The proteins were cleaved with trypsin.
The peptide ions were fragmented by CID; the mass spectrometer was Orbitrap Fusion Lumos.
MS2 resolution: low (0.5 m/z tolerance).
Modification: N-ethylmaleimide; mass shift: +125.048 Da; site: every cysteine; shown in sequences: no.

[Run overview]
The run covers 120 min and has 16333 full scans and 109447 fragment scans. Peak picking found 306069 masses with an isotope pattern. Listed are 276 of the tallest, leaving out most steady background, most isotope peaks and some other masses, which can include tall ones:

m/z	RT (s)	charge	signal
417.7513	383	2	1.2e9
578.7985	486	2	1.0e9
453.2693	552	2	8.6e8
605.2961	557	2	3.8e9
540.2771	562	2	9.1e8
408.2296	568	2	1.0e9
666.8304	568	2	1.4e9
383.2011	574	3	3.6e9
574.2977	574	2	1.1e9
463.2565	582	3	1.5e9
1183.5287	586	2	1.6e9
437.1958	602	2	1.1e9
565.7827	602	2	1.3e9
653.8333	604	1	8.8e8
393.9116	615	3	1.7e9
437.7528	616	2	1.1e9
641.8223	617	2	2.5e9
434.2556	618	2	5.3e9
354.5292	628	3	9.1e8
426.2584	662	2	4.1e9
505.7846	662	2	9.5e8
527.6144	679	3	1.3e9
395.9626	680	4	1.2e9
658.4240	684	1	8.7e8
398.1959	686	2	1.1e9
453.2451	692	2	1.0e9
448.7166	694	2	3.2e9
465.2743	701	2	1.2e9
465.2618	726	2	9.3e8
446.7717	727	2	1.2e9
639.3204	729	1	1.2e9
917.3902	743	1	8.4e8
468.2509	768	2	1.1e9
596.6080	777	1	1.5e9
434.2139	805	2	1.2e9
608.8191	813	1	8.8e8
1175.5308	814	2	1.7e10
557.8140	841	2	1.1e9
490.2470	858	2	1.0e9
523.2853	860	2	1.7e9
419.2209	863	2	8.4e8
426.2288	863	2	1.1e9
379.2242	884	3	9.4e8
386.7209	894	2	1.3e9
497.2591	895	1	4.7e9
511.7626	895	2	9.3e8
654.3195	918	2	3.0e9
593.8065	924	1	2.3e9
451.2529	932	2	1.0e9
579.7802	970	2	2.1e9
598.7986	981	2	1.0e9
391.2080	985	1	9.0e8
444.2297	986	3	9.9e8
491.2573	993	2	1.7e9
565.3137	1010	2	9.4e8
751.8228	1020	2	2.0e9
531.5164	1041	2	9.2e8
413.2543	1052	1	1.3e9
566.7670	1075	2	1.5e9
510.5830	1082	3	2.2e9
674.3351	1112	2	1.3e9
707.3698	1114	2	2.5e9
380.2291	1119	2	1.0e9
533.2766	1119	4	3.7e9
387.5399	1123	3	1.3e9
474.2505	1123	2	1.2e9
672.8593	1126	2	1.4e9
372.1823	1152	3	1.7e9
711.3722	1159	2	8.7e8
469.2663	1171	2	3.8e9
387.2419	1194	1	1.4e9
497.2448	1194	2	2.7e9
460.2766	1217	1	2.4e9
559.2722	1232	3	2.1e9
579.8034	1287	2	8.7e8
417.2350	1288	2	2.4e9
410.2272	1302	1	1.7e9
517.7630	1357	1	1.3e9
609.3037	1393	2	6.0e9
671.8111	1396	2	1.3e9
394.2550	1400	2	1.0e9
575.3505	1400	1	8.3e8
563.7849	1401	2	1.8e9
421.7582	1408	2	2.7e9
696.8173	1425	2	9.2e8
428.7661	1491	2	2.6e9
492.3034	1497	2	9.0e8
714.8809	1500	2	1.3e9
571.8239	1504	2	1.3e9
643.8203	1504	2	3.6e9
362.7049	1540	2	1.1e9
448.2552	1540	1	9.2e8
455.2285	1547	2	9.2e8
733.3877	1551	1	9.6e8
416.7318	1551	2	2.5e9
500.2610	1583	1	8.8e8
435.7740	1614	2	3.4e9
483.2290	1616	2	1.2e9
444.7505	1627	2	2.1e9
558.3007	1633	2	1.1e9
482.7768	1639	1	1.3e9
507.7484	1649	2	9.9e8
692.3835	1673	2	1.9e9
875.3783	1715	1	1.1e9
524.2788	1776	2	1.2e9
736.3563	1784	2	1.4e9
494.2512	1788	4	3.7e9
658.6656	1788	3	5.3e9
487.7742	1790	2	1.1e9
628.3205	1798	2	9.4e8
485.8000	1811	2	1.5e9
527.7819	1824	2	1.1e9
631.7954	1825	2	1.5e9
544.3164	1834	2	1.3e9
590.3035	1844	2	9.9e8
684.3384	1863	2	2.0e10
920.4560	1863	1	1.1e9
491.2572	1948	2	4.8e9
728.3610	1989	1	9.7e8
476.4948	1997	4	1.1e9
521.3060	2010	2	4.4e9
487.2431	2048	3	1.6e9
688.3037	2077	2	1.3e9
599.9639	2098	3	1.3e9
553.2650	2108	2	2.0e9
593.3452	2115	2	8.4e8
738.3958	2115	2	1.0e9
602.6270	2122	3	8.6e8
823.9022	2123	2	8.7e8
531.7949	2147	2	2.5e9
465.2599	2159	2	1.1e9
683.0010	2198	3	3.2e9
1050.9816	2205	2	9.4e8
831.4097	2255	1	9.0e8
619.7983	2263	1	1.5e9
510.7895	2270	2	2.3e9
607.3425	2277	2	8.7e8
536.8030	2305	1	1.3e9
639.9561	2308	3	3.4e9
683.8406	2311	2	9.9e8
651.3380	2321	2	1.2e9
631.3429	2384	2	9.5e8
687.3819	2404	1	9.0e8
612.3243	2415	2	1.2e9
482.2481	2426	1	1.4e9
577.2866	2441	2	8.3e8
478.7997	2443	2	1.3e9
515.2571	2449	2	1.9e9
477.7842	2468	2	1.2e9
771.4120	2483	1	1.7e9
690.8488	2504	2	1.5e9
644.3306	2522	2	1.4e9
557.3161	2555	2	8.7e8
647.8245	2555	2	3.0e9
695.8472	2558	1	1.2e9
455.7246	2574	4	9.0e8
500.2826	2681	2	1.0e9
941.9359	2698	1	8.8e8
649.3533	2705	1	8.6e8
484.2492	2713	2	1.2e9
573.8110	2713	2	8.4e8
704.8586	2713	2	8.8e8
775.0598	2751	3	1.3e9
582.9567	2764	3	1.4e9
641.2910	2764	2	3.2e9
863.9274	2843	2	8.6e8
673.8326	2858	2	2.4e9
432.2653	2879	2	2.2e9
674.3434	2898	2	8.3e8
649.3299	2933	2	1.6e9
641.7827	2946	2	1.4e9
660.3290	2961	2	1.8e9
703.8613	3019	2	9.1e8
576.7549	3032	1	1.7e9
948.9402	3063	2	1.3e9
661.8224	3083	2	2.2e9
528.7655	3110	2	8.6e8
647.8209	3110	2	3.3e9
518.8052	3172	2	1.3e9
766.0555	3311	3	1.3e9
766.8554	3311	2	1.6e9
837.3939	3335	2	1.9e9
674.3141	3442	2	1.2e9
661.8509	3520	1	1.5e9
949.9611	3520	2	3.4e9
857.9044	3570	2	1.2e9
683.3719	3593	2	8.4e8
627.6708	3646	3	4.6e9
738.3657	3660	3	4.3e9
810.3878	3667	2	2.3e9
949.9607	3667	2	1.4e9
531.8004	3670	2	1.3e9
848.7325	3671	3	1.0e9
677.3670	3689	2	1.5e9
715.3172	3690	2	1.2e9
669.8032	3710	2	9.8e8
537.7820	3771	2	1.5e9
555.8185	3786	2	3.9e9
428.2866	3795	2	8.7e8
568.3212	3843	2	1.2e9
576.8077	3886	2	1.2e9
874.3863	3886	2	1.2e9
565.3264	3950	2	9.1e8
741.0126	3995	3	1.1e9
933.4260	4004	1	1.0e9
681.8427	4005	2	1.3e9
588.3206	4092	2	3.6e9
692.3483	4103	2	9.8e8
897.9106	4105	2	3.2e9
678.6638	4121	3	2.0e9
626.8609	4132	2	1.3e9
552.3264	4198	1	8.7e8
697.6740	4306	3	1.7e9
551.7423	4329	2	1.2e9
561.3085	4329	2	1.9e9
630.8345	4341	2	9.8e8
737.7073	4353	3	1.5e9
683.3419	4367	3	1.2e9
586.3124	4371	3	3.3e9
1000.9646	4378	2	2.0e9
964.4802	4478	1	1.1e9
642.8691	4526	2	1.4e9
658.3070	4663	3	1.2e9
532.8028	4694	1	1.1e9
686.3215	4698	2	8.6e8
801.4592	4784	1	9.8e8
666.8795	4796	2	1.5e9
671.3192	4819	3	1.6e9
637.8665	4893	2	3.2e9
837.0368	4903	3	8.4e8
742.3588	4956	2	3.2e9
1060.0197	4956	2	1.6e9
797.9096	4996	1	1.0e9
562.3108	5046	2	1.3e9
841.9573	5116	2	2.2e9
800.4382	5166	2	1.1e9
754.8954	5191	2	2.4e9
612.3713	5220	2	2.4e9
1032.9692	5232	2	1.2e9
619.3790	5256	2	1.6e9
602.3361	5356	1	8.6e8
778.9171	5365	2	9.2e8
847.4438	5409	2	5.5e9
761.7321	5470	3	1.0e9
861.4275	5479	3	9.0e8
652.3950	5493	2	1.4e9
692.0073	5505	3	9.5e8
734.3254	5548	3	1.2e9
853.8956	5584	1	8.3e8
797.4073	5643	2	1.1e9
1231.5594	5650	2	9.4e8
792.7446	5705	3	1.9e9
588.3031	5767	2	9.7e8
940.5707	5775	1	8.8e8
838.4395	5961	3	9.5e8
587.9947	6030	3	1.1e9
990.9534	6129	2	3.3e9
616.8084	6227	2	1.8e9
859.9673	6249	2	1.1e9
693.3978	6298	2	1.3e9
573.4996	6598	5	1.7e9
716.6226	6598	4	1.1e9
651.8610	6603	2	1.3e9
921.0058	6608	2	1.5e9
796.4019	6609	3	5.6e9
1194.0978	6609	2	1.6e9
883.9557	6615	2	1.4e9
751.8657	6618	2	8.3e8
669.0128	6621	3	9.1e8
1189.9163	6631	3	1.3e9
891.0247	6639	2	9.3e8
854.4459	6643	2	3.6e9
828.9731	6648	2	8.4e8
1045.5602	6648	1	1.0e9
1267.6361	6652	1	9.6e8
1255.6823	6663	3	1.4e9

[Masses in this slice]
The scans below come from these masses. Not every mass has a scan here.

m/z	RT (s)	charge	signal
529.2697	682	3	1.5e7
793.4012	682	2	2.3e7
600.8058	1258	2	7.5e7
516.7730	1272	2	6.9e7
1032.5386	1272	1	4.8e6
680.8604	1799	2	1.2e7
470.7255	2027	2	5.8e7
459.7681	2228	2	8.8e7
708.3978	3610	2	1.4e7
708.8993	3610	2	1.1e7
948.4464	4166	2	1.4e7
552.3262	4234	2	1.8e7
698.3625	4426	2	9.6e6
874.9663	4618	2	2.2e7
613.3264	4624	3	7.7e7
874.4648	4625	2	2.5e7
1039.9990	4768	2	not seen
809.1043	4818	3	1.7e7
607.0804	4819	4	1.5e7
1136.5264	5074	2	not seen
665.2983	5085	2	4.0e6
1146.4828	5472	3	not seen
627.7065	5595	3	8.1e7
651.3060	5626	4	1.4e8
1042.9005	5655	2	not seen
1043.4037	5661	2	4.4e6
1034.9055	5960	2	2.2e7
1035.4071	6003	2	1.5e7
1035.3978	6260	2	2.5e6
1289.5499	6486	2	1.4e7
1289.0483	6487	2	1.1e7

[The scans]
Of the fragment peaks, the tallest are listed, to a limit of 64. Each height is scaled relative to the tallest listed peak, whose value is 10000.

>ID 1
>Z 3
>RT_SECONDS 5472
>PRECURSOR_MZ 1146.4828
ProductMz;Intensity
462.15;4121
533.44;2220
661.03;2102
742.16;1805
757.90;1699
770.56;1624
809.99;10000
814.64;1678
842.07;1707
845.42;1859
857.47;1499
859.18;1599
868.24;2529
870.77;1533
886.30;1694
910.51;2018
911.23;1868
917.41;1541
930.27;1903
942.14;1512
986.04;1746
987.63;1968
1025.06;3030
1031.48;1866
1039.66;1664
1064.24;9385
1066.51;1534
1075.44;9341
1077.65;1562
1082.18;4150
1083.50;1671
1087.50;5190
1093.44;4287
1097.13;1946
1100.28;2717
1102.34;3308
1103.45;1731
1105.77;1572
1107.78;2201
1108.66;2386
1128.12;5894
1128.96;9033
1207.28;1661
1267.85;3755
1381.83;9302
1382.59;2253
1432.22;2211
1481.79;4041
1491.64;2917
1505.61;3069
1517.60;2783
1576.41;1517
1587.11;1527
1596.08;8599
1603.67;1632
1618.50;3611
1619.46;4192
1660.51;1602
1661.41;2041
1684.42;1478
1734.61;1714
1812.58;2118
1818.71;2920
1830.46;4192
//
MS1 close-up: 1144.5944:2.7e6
ID: FVCTVCGYVHEGDSAPAECPQCHVGAEK picked at isotope +1 (fairly high, 90%)
Peak identities: 809.99 y13^2, 845.42 y14^2 or y22^3, 868.24 y7, 1039.66 y18^2, 1064.24 y26^3, 1093.44 y9, 1097.13 y27^3, 1107.78 y19^2, 1267.85 y22^2, 1381.83 y23^2, 1481.79 y25^2, 1517.60 a12 or b24^2, 1596.08 y26^2, 1618.50 y13, 1619.46 y13+i, 1660.51 b13, 1661.41 b13+i, 1818.71 b15

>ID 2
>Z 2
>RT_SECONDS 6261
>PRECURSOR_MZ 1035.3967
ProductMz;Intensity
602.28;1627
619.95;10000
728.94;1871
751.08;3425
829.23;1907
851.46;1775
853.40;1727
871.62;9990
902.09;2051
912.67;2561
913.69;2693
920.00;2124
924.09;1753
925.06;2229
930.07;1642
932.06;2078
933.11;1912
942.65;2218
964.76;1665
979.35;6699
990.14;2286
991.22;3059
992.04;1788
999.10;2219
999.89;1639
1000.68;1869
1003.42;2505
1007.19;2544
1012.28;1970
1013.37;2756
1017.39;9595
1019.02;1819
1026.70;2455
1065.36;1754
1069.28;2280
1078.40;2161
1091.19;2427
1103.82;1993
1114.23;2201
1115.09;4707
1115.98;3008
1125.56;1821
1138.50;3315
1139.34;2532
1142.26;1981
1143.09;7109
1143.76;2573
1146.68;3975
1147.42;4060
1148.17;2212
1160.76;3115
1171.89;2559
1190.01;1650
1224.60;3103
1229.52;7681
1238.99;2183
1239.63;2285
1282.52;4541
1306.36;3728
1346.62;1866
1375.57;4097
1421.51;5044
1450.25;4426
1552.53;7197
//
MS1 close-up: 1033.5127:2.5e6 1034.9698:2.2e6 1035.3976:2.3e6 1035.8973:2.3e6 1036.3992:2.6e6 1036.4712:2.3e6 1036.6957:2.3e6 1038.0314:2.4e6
ID: MDN(+0.98)GVMDCVCMPGYQR (fairly high, 90%)
Peak identities: 602.28 y5-H2O, 619.95 y5, 751.08 y6, 979.35 y7, 1078.40 y8, 1091.19 b9, 1306.36 y9, 1421.51 y10, 1450.25 b11, 1552.53 y11

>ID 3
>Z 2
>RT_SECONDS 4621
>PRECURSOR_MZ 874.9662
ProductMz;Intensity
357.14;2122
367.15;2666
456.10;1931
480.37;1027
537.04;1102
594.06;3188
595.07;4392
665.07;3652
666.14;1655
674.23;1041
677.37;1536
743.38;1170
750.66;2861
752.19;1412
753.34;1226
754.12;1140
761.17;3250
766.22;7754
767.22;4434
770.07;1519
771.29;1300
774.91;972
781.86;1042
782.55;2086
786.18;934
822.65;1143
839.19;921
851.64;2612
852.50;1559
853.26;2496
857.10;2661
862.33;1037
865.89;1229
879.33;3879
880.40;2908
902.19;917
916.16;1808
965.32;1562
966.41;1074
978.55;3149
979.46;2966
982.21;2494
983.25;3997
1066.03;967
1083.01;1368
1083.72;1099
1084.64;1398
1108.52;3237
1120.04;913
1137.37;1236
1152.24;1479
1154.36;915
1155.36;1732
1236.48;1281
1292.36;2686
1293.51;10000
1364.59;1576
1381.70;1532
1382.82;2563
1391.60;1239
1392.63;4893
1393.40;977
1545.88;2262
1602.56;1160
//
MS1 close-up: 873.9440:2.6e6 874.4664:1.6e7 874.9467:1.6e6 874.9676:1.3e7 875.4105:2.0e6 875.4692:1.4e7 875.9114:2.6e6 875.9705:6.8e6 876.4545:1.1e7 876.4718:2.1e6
ID: NLEVGQEVITAGGIYGK picked at isotope +1 (fairly high, 85%); NLEVGQ(+0.98)EVITAGGIYGK (very low, 10%)
Peak identities (top candidate): 357.14 b3, 367.15 y3, 456.10 b4, 537.04 y5, 594.06 y6, 665.07 y7, 666.14 y7+i, 752.19 b7-H2O, 761.17 y15^2, 766.22 y8, 767.22 y8+i, 770.07 b7, 862.33 y9-NH3, 879.33 y9, 965.32 b9-NH3, 966.41 b9-NH3+i, 978.55 y10, 982.21 b9, 1137.37 b11-NH3, 1154.36 b11, 1292.36 y13, 1364.59 b14-NH3, 1381.70 b14, 1391.60 y14

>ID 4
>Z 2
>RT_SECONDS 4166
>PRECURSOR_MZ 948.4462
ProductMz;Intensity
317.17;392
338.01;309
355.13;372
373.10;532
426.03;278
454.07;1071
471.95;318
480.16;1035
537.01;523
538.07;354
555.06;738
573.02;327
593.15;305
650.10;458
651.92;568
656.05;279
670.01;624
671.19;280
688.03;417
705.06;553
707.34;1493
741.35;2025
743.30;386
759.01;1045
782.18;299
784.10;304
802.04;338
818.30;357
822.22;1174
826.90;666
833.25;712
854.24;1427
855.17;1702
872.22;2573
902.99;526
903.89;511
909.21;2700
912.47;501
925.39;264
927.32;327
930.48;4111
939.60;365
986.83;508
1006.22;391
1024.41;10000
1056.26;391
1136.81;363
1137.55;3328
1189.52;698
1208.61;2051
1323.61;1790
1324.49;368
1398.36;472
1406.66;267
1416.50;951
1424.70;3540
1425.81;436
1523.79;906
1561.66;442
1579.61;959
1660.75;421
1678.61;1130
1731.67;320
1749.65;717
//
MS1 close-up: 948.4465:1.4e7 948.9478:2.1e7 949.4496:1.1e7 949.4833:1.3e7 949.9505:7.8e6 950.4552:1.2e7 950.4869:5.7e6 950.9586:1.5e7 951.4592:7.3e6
ID: ENEVTDAIDSDGGLYVAK (high, 99%)
Peak identities: 317.17 y3, 355.13 b3-H2O, 373.10 b3, 454.07 b4-H2O, 471.95 b4, 480.16 y4, 555.06 b5-H2O, 573.02 b5, 593.15 y5, 688.03 b6, 707.34 y7, 741.35 b7-H2O, 759.01 b7, 822.22 y8, 826.90 y16^2, 854.24 b8-H2O, 855.17 b8-NH3, 872.22 b8, 909.21 y9, 939.60 p-H2O^2, 1024.41 y10, 1056.26 b10-H2O, 1137.55 y11, 1189.52 b11, 1208.61 y12, 1323.61 y13, 1324.49 y13+i, 1406.66 y14-H2O, 1416.50 b14, 1424.70 y14, 1425.81 y14+i, 1523.79 y15, 1561.66 b15-H2O, 1579.61 b15, 1660.75 b16-H2O, 1678.61 b16, 1731.67 b17-H2O

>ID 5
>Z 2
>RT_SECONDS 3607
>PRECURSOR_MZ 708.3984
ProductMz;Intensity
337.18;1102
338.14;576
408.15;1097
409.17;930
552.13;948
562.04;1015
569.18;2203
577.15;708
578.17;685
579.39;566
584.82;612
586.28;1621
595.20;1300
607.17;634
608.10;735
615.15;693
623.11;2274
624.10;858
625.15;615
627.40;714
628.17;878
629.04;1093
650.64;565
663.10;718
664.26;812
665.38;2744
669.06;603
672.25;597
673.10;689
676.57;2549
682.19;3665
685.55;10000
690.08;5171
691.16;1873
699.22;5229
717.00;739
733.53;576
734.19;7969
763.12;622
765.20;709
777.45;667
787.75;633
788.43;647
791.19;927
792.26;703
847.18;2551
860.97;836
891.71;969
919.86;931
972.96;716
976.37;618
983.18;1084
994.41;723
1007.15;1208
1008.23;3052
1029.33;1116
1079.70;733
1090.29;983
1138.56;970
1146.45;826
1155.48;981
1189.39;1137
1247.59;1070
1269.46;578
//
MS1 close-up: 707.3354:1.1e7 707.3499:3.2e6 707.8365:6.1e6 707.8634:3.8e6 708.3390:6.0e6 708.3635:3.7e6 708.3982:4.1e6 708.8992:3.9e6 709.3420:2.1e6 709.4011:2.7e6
ID: IIVNEIPYNVNK (fairly high, 95%)
Peak identities: 552.13 b5-NH3, 569.18 b5, 586.28 y10-H2O^2, 595.20 y10^2, 664.26 b6-H2O, 682.19 b6, 699.22 p-H2O^2, 734.19 y6, 847.18 y7, 976.37 y8, 1090.29 y9, 1155.48 b10, 1189.39 y10, 1269.46 b11

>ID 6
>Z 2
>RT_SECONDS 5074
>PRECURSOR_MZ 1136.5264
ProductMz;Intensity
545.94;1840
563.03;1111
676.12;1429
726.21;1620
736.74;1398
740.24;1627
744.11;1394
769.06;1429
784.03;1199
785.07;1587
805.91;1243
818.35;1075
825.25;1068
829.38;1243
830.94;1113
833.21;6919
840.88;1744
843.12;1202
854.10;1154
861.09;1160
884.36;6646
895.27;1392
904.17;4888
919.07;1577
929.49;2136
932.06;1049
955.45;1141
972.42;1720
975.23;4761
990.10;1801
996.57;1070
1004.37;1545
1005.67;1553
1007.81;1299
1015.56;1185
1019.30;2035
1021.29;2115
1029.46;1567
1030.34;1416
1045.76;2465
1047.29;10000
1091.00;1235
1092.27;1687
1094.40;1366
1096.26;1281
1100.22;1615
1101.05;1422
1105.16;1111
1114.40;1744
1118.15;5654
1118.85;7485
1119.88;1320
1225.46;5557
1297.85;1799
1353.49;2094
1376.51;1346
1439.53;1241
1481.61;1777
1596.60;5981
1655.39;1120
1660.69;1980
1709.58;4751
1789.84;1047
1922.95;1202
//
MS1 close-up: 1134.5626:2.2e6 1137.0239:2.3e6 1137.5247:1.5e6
ID: SYVNVIDQQSYAASECLEK (high, 99%)
Peak identities: 545.94 b5-NH3, 563.03 b5, 676.12 b6, 833.21 y6, 904.17 y7, 975.23 y8, 1029.46 b9-H2O, 1047.29 b9, 1225.46 y10, 1353.49 y11, 1439.53 b13, 1481.61 y12, 1596.60 y13, 1709.58 y14, 1922.95 y16

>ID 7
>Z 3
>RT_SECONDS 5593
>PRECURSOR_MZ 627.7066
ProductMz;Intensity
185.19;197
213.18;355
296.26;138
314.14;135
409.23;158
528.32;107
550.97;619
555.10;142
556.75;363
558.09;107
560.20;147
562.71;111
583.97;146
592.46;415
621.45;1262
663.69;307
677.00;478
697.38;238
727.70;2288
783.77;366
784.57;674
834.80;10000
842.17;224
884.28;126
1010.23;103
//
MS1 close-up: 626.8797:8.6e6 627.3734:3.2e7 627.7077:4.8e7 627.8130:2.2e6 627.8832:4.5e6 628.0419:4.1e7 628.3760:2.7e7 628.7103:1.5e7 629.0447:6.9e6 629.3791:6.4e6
ID: LVTITVCTARPGIIIGK picked at isotope +1 (fairly high, 90%)
Peak identities: 213.18 b2, 314.14 b3, 528.32 b5, 556.75 y15^3, 592.46 b10^2, 621.45 p-H2O^3, 677.00 y12^2, 697.38 y7, 727.70 y13^2, 783.77 y14^2, 834.80 y15^2

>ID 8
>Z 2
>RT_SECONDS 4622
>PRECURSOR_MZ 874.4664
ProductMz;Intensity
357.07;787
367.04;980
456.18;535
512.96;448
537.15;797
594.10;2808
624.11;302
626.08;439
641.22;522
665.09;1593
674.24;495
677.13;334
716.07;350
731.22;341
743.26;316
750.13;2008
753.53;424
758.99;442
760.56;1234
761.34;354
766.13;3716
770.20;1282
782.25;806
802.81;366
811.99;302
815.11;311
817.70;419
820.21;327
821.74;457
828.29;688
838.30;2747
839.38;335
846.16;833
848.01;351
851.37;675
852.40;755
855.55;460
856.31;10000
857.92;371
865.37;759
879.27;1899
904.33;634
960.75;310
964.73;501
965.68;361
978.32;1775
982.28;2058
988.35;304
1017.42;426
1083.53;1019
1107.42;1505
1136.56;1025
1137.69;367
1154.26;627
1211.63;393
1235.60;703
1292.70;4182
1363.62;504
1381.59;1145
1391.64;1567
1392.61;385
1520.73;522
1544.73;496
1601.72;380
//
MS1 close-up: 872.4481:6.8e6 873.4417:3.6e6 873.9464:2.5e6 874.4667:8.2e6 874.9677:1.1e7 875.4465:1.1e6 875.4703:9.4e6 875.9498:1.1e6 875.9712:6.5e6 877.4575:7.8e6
ID: NLEVGQEVITAGGIYGK (high, 99%)
Peak identities: 357.07 b3, 367.04 y3, 456.18 b4, 512.96 b5, 537.15 y5, 594.10 y6, 624.11 b6-NH3, 641.22 b6, 665.09 y7, 760.56 y15^2, 766.13 y8, 770.20 b7, 851.37 b8-H2O, 852.40 b8-NH3, 865.37 p-H2O^2, 879.27 y9, 978.32 y10, 982.28 b9, 1083.53 b10, 1107.42 y11, 1136.56 b11-H2O, 1137.69 b11-H2O+i, 1154.26 b11, 1211.63 b12, 1235.60 y12, 1292.70 y13, 1363.62 b14-H2O, 1381.59 b14, 1391.64 y14, 1392.61 y14+i, 1520.73 y15, 1544.73 b15, 1601.72 b16

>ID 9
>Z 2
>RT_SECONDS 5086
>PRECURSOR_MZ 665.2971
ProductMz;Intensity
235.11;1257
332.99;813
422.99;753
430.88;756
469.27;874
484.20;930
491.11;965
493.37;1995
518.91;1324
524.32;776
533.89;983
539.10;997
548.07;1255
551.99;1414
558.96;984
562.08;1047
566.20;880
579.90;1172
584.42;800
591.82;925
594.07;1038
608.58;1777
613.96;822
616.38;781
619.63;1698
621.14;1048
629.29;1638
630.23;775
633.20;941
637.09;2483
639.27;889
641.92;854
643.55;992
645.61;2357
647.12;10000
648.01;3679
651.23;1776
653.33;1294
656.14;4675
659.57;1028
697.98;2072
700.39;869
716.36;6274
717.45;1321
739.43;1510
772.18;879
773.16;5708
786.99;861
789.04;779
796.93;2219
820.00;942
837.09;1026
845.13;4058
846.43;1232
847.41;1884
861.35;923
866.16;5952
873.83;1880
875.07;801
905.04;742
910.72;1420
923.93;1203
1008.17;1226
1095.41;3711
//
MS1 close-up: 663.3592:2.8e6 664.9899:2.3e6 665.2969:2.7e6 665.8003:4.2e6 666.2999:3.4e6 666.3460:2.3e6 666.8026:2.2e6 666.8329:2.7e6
ID: YASYFNDFFR (medium, 80%)
Peak identities: 235.11 b2, 422.99 y6^2, 469.27 y3, 548.07 y8^2, 656.14 p-H2O^2, 697.98 y5, 845.13 y6, 1008.17 y7 or b8, 1095.41 y8

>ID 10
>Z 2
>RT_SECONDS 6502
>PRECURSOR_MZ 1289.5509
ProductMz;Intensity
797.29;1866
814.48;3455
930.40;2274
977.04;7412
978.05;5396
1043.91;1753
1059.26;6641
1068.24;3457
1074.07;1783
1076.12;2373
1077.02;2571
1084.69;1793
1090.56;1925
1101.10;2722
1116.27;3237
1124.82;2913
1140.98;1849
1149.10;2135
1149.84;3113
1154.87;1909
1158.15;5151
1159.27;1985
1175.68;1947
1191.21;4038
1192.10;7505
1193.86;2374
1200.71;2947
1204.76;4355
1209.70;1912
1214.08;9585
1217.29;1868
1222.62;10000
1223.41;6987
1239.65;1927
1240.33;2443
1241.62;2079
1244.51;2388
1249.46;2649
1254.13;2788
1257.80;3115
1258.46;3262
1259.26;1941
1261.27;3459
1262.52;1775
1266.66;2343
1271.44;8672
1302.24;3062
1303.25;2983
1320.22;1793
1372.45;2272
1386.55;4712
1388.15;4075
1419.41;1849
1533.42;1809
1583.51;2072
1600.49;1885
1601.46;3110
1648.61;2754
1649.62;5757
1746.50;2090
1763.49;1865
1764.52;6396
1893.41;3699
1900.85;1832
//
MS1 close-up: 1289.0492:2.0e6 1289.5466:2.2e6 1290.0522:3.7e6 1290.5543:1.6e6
ID: TLDLLEEDDDVQDVYHNWNED picked at isotope +1 (medium, 75%); TLDLLEEDDDVQDVYHNWN(+0.98)ED (very low, 15%); TLDLLEEDDDVQDVYHN(+0.98)WNED (very low, 5%)
Peak identities (top candidate): 797.29 y6-NH3 or b7-NH3, 814.48 b7 or y6, 977.04 y7, 978.05 y7+i, 1068.24 y17^2, 1076.12 y8, 1101.10 b18^2, 1158.15 b19^2, 1191.21 y9, 1222.62 b20^2, 1240.33 b11-H2O, 1258.46 b11, 1386.55 b12, 1533.42 y12, 1583.51 b14-NH3, 1600.49 b14, 1648.61 y13, 1746.50 y14-NH3 or b15-NH3, 1763.49 y14, 1900.85 b16

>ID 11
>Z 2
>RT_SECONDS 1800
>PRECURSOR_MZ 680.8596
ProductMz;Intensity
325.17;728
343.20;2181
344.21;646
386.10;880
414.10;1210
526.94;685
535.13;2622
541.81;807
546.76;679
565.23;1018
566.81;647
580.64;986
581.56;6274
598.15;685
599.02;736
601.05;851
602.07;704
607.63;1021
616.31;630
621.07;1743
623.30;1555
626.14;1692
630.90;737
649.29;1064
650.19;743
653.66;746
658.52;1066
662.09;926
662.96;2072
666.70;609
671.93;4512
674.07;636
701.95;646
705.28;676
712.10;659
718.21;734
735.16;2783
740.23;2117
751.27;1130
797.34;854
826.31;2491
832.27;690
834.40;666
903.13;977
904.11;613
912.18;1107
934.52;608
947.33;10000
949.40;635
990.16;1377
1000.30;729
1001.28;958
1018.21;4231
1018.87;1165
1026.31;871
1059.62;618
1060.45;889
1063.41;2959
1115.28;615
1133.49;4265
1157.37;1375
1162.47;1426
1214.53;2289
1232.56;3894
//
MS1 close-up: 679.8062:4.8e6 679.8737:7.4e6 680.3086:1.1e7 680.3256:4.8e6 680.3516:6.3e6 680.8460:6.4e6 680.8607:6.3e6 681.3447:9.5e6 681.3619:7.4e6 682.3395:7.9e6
ID: KVDAPVTDSLMGK (high, 99%)
Peak identities: 325.17 b3-H2O, 343.20 b3, 386.10 a4, 414.10 b4, 535.13 y5, 671.93 p-H2O^2, 751.27 y7, 826.31 b8, 832.27 y8-H2O, 947.33 y9, 1000.30 y10-H2O, 1018.21 y10, 1026.31 b10, 1133.49 y11, 1157.37 b11, 1214.53 b12, 1232.56 y12

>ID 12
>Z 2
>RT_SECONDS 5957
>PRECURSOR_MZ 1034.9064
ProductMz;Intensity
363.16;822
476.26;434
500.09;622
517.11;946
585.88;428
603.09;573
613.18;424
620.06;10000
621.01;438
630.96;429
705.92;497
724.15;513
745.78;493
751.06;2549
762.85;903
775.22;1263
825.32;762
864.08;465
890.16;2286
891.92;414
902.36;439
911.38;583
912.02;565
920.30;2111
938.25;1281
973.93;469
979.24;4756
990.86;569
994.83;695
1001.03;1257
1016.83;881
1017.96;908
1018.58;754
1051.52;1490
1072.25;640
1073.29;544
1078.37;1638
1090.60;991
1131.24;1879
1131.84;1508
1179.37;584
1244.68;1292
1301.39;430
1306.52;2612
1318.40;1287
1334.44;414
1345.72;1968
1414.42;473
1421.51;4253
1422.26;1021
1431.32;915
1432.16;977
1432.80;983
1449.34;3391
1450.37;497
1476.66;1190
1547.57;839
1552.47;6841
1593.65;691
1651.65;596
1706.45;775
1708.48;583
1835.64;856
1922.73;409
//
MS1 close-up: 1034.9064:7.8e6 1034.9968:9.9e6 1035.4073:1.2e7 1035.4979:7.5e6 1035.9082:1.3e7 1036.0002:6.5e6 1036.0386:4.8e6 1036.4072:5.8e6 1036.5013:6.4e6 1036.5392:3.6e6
Against scan 2, this peptide measures about 0.98 Da lighter. Shared peaks include that scan's y5, y6, y7, y8, y9, y10 and y11.
ID: MDNGVMDCVCMPGYQR (high, 99%)
Peak identities: 500.09 b5-NH3, 517.11 b5, 603.09 y5-NH3, 620.06 y5, 621.01 y5+i, 630.96 b6-NH3, 751.06 y6, 912.02 y14^2, 979.24 y7, 1072.25 b9-H2O, 1078.37 y8, 1301.39 b10-NH3, 1306.52 y9, 1318.40 b10, 1421.51 y10, 1431.32 b11-H2O, 1449.34 b11, 1450.37 b11+i, 1552.47 y11, 1651.65 y12, 1708.48 y13

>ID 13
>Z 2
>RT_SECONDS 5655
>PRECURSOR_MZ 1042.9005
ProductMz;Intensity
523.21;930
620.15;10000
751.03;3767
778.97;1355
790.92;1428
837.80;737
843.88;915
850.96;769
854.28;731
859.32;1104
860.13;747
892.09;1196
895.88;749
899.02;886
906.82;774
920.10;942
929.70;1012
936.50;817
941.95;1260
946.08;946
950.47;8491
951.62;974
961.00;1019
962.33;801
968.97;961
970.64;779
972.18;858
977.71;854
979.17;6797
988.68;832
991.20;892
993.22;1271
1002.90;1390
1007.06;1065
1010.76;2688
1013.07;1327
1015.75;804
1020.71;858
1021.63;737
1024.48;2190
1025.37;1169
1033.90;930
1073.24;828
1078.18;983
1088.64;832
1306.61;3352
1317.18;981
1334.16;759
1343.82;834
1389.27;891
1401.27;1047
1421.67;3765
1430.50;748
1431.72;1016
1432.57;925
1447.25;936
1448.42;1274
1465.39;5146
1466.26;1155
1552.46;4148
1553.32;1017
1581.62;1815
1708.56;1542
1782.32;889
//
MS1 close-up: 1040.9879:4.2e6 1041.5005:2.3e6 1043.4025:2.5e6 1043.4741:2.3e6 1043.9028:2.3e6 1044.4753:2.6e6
Relative to scan 12, the neutral mass is about 15.99 Da heavier. Shared peaks include scan 12's y5, y6, y7, y9, y10, y11 and y13. Moved by the same mass: that scan's b10 to 1334.16, b11 to 1465.39.
ID: M(+15.99)DNGVMDCVCMPGYQR (fairly high, 90%); MDNGVM(+15.99)DCVCMPGYQR (very low, 5%)
Peak identities (top candidate): 523.21 y4, 620.15 y5, 751.03 y6, 778.97 b7, 962.33 y7-NH3, 979.17 y7, 1007.06 b8, 1033.90 p-H2O^2, 1078.18 y8 or a9, 1306.61 y9, 1317.18 b10-NH3, 1334.16 b10, 1421.67 y10, 1447.25 b11-H2O, 1448.42 b11-NH3, 1465.39 b11, 1466.26 b11+i, 1552.46 y11, 1553.32 y11+i, 1708.56 y13, 1782.32 b14

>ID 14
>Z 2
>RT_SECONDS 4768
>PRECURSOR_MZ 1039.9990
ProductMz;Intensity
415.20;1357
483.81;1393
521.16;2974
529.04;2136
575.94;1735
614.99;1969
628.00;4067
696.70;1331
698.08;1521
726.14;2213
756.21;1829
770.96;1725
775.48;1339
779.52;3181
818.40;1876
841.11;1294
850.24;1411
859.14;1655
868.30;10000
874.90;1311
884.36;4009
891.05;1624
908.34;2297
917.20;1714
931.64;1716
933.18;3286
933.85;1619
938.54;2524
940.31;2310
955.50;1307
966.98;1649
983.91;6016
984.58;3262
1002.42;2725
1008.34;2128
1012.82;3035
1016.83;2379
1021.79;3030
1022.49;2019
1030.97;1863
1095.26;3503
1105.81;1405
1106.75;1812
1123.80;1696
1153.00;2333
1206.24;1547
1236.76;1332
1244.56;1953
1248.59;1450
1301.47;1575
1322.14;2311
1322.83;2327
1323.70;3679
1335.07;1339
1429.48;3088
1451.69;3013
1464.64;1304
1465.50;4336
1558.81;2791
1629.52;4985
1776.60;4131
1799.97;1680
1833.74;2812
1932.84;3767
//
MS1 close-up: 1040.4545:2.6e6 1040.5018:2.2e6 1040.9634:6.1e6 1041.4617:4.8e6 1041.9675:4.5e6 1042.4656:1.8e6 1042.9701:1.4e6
ID: CDANVSLRPYGQEAFGVK (high, 98%)
Peak identities: 415.20 b3, 521.16 y5, 529.04 b4, 628.00 b5, 698.08 b6-NH3, 818.40 y8-NH3, 868.30 y16^2, 966.98 b17^2, 984.58 b8, 1030.97 p-H2O^2, 1095.26 y10, 1244.56 b10, 1301.47 b11, 1429.48 b12, 1451.69 y13, 1629.52 b14, 1776.60 b15, 1833.74 b16, 1932.84 b17

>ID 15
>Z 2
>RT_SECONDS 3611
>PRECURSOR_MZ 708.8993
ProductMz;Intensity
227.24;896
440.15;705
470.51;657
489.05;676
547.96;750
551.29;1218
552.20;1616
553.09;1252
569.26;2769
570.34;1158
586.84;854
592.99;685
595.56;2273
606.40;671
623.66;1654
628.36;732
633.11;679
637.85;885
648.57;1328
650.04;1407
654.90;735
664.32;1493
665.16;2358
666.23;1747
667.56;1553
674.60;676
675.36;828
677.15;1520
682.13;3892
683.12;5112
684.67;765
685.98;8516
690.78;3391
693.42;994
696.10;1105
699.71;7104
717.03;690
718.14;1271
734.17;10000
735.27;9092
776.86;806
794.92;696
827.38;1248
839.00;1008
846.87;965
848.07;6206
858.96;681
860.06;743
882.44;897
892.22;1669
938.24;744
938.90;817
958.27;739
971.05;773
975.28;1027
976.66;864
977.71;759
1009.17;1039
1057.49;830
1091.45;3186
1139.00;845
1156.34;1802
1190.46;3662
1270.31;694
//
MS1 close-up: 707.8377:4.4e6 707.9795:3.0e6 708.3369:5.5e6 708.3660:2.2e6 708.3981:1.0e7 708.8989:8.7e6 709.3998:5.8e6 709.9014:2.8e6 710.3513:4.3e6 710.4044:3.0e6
ID: IIVNEIPYN(+0.98)VNK (very low, 35%)
Peak identities: 227.24 b2, 440.15 b4, 489.05 y8^2, 551.29 b5-H2O, 552.20 b5-NH3, 569.26 b5, 570.34 b5+i, 586.84 y10-H2O^2, 664.32 b6-H2O, 665.16 b6-NH3, 682.13 b6, 699.71 p-H2O^2, 718.14 y6-NH3, 735.27 y6, 848.07 y7, 1057.49 b9, 1091.45 y9, 1156.34 b10, 1190.46 y10, 1270.31 b11

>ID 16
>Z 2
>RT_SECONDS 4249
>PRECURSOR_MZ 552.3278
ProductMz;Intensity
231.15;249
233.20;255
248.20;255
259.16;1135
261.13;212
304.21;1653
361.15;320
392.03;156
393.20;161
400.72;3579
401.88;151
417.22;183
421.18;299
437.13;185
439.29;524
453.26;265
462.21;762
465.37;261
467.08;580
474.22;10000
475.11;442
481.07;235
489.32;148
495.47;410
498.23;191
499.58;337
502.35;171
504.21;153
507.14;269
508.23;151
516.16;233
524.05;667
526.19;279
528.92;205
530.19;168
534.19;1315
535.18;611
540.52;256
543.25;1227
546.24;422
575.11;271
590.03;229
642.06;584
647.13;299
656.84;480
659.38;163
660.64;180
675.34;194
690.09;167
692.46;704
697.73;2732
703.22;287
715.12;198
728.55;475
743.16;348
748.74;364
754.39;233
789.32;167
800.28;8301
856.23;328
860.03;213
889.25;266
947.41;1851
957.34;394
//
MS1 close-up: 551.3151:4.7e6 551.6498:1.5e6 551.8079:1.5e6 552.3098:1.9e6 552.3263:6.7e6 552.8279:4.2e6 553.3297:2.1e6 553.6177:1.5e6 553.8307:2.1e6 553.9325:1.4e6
ID: GVFPQLTITK (high, 99%)
Peak identities: 304.21 b3, 361.15 y3, 400.72 y7^2, 462.21 y4, 474.22 y8^2, 543.25 p-H2O^2, 575.11 y5, 642.06 b6, 703.22 y6, 743.16 b7, 800.28 y7, 856.23 b8, 947.41 y8, 957.34 b9

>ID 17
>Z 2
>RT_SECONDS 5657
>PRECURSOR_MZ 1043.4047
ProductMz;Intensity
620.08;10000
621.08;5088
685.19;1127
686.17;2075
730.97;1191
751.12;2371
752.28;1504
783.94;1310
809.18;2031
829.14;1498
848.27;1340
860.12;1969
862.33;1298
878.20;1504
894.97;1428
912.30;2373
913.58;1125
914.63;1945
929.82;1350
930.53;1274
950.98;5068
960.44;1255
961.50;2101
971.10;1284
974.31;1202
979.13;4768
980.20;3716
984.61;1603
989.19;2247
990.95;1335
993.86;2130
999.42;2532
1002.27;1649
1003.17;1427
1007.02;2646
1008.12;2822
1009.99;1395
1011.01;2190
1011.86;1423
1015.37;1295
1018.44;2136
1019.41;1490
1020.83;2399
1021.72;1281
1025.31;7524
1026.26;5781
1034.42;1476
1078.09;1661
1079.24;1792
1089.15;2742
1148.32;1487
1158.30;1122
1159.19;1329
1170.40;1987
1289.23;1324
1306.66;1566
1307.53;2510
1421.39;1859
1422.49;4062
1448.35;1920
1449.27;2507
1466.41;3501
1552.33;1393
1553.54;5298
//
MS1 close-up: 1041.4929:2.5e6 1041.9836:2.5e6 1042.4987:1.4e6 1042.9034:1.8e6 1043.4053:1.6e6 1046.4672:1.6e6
ID: M(+15.99)DNGVMDCVCMPGYQR picked at isotope +1 (low, 55%); M(+15.99)DN(+0.98)GVMDCVCMPGYQR (very low, 25%); MDNGVM(+15.99)DCVCMPGYQR picked at isotope +1 (very low, 15%)
Peak identities (top candidate): 620.08 y5, 621.08 y5+i, 751.12 y6, 752.28 y6+i, 979.13 y7, 980.20 y7+i, 989.19 b8-H2O, 1007.02 b8, 1089.15 b9-NH3, 1421.39 y10, 1448.35 b11-NH3, 1552.33 y11

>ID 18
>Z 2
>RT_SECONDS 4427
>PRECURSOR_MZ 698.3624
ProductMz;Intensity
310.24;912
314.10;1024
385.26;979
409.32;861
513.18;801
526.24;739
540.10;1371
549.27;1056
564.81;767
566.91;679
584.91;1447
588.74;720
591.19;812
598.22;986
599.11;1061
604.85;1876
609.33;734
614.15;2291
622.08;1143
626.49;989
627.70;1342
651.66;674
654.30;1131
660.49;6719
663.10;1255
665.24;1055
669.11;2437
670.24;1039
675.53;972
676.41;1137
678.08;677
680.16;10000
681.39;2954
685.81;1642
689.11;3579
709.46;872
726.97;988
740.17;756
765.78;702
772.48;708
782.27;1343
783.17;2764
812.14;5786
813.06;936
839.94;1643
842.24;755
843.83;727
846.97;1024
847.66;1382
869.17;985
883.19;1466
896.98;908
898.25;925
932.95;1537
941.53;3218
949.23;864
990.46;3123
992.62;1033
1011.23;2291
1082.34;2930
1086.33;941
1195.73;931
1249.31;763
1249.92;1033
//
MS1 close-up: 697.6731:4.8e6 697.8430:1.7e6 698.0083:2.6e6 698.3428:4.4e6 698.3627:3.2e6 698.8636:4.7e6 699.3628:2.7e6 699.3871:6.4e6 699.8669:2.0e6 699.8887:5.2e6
ID: AEIAQTLEMVYK (high, 99%)
Peak identities: 314.10 b3, 513.18 b5, 540.10 y4, 598.22 y10^2, 614.15 b6, 669.11 y5, 670.24 y5+i, 689.11 p-H2O^2, 782.27 y6, 883.19 y7, 1011.23 y8, 1082.34 y9, 1086.33 b10, 1249.31 b11

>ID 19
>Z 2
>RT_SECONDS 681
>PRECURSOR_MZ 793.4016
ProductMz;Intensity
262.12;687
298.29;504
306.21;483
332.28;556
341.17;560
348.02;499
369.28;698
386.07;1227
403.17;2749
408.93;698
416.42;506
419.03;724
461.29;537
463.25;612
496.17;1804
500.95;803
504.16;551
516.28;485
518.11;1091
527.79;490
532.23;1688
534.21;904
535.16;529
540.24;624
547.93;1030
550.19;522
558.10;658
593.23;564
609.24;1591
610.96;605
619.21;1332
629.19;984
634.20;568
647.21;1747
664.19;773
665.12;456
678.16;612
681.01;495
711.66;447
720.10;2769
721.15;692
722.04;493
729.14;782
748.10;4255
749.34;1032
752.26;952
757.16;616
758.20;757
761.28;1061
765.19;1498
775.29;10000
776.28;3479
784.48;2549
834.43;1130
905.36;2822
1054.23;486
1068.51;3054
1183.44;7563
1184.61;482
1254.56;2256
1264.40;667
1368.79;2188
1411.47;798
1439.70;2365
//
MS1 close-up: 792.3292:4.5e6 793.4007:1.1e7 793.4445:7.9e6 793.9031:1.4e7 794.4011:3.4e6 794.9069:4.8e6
ID: RVIYSSQAYDANAK (high, 99%)
Peak identities: 332.28 y3, 341.17 a3, 369.28 b3, 386.07 y4-NH3, 403.17 y4, 504.16 a4, 518.11 y5, 527.79 y10^2, 532.23 b4, 609.24 y11^2, 619.21 b5, 664.19 y6-NH3, 752.26 y7, 784.48 p-H2O^2, 834.43 b7, 905.36 b8, 1068.51 b9, 1183.44 b10, 1184.61 b10+i, 1254.56 b11, 1368.79 b12, 1439.70 b13

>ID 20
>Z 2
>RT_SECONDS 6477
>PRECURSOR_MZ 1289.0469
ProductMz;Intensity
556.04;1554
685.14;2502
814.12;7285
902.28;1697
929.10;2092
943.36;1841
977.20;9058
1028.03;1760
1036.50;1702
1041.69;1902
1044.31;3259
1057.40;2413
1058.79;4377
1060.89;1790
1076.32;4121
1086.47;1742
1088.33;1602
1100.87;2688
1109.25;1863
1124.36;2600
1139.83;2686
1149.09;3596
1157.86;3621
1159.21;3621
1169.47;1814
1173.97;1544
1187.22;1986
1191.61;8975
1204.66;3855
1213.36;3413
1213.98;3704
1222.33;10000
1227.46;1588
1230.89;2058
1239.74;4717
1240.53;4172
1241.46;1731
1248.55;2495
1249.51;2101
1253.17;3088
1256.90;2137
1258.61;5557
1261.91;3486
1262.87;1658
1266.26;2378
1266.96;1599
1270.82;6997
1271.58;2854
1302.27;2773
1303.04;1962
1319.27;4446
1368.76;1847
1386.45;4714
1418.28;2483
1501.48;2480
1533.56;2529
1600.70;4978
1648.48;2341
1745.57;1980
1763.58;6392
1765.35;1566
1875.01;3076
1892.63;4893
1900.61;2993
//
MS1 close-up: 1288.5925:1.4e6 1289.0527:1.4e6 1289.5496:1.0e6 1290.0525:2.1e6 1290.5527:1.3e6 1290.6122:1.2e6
ID: TLDLLEEDDDVQDVYHNWNED (high, 99%)
Peak identities: 556.04 b5, 685.14 b6, 814.12 y6 or b7, 929.10 b8, 977.20 y7, 1044.31 b9, 1076.32 y8, 1100.87 b18^2, 1124.36 y18^2, 1157.86 b19^2, 1159.21 b10, 1191.61 y9, 1222.33 b20^2, 1258.61 b11, 1302.27 y10-NH3, 1319.27 y10, 1386.45 b12, 1418.28 y11, 1501.48 b13, 1533.56 y12, 1600.70 b14, 1648.48 y13, 1745.57 b15-H2O or y14-H2O, 1763.58 y14 or b15, 1892.63 y15, 1900.61 b16

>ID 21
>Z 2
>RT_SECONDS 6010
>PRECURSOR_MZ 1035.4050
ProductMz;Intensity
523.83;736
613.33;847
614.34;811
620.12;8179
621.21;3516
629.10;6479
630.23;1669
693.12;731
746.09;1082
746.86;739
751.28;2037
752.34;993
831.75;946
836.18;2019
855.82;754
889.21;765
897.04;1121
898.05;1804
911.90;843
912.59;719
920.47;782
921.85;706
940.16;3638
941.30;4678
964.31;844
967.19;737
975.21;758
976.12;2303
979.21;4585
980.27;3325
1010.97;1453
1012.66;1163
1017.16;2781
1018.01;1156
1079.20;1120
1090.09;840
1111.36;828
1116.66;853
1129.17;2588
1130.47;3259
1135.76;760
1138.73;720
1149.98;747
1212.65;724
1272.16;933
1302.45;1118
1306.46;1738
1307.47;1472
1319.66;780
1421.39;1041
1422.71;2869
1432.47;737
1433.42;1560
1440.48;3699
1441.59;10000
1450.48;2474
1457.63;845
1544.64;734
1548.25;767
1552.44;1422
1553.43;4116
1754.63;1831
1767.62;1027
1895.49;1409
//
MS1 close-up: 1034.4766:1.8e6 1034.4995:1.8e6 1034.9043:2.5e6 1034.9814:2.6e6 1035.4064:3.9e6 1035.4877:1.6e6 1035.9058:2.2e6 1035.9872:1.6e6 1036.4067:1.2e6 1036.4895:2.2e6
Same precursor as scan 2, but 4 min earlier. The peaks in common include that scan's b11, y5, y6, y7, y9, y10 and y11.
ID: MDN(+0.98)GVMDCVCMPGYQR (fairly high, 90%)
Peak identities: 620.12 y5, 621.21 y5+i, 746.09 b7-H2O, 751.28 y6, 752.34 y6+i, 912.59 y14^2, 964.31 a8, 975.21 b8-NH3, 979.21 y7, 980.27 y7+i, 1302.45 b10-NH3, 1306.46 y9, 1307.47 y9+i, 1421.39 y10, 1432.47 b11-H2O, 1433.42 b11-NH3, 1450.48 b11, 1552.44 y11, 1767.62 b14, 1895.49 b15

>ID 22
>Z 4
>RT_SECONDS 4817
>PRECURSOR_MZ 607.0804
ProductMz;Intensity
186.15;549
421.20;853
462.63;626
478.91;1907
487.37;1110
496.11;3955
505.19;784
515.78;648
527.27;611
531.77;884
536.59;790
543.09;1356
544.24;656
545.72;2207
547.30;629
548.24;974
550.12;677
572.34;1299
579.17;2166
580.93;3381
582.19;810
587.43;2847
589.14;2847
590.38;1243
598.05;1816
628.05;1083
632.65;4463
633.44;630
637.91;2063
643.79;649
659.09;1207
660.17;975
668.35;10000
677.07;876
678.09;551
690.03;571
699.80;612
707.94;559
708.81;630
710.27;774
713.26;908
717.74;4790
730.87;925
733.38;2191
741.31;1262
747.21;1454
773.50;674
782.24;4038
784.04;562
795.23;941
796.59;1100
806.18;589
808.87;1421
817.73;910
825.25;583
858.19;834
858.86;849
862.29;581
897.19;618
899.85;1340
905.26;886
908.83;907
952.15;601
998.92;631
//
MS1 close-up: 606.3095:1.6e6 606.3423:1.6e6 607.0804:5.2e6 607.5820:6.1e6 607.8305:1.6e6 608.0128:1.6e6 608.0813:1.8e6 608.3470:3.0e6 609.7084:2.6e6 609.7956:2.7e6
ID: GKPFIFTAEVATKPEVTLGEYK (high, 99%)
Peak identities: 186.15 b2, 421.20 y3-H2O, 496.11 y4, 545.72 b10^2 or y15^3, 572.34 b11-H2O^2, 580.93 b11^2, 632.65 y11^2, 668.35 y12^2, 710.27 y6, 717.74 y13^2, 782.24 y14^2, 808.87 b15^2 or y15-H2O^2, 858.86 b16^2, 862.29 b8

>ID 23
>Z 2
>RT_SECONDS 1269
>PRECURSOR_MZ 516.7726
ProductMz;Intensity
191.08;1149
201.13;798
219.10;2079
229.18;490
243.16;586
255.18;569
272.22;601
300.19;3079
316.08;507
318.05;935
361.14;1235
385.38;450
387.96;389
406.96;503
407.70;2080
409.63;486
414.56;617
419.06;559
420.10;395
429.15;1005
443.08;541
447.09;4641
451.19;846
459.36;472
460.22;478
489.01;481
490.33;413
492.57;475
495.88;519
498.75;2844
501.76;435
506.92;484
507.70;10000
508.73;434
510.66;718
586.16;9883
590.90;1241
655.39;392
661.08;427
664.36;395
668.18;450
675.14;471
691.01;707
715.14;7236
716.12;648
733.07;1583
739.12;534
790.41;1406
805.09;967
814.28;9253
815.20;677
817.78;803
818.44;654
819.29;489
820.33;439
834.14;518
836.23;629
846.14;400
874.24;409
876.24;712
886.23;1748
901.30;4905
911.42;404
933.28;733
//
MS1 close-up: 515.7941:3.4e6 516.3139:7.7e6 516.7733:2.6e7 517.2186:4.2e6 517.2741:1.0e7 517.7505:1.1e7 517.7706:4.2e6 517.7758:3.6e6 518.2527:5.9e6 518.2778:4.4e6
ID: MSVEPQTLK (high, 99%)
Peak identities: 191.08 a2, 219.10 b2, 318.05 b3, 361.14 y3, 407.70 y7^2, 429.15 b4-H2O, 447.09 b4, 451.19 y8^2, 489.01 y4, 507.70 p-H2O^2, 586.16 y5, 715.14 y6, 716.12 y6+i, 814.28 y7, 815.20 y7+i, 886.23 b8, 901.30 y8

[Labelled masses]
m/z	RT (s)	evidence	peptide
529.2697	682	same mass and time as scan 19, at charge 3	RVIYSSQAYDANAK
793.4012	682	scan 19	RVIYSSQAYDANAK
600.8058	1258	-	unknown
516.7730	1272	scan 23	MSVEPQTLK
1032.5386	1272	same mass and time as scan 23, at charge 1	MSVEPQTLK
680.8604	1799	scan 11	KVDAPVTDSLMGK
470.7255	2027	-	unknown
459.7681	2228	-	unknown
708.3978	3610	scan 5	IIVNEIPYNVNK
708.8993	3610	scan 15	IIVNEIPYN(+0.98)VNK (only a guess)
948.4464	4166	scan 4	ENEVTDAIDSDGGLYVAK
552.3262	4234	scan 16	GVFPQLTITK
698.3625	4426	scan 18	AEIAQTLEMVYK
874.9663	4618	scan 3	NLEVGQEVITAGGIYGK picked at isotope +1
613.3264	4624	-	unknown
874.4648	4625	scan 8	NLEVGQEVITAGGIYGK
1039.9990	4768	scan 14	CDANVSLRPYGQEAFGVK
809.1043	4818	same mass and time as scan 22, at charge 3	GKPFIFTAEVATKPEVTLGEYK
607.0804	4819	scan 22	GKPFIFTAEVATKPEVTLGEYK
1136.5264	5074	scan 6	SYVNVIDQQSYAASECLEK
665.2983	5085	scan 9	YASYFNDFFR (uncertain)
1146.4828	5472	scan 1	FVCTVCGYVHEGDSAPAECPQCHVGAEK picked at isotope +1
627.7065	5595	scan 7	LVTITVCTARPGIIIGK picked at isotope +1
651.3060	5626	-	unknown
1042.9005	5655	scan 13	M(+15.99)DNGVMDCVCMPGYQR (site uncertain)
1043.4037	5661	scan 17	M(+15.99)DNGVMDCVCMPGYQR picked at isotope +1 (modification uncertain)
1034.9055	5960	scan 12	MDNGVMDCVCMPGYQR
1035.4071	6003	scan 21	MDN(+0.98)GVMDCVCMPGYQR
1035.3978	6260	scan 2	MDN(+0.98)GVMDCVCMPGYQR
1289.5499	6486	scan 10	TLDLLEEDDDVQDVYHNWNED picked at isotope +1 (uncertain)
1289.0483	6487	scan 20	TLDLLEEDDDVQDVYHNWNED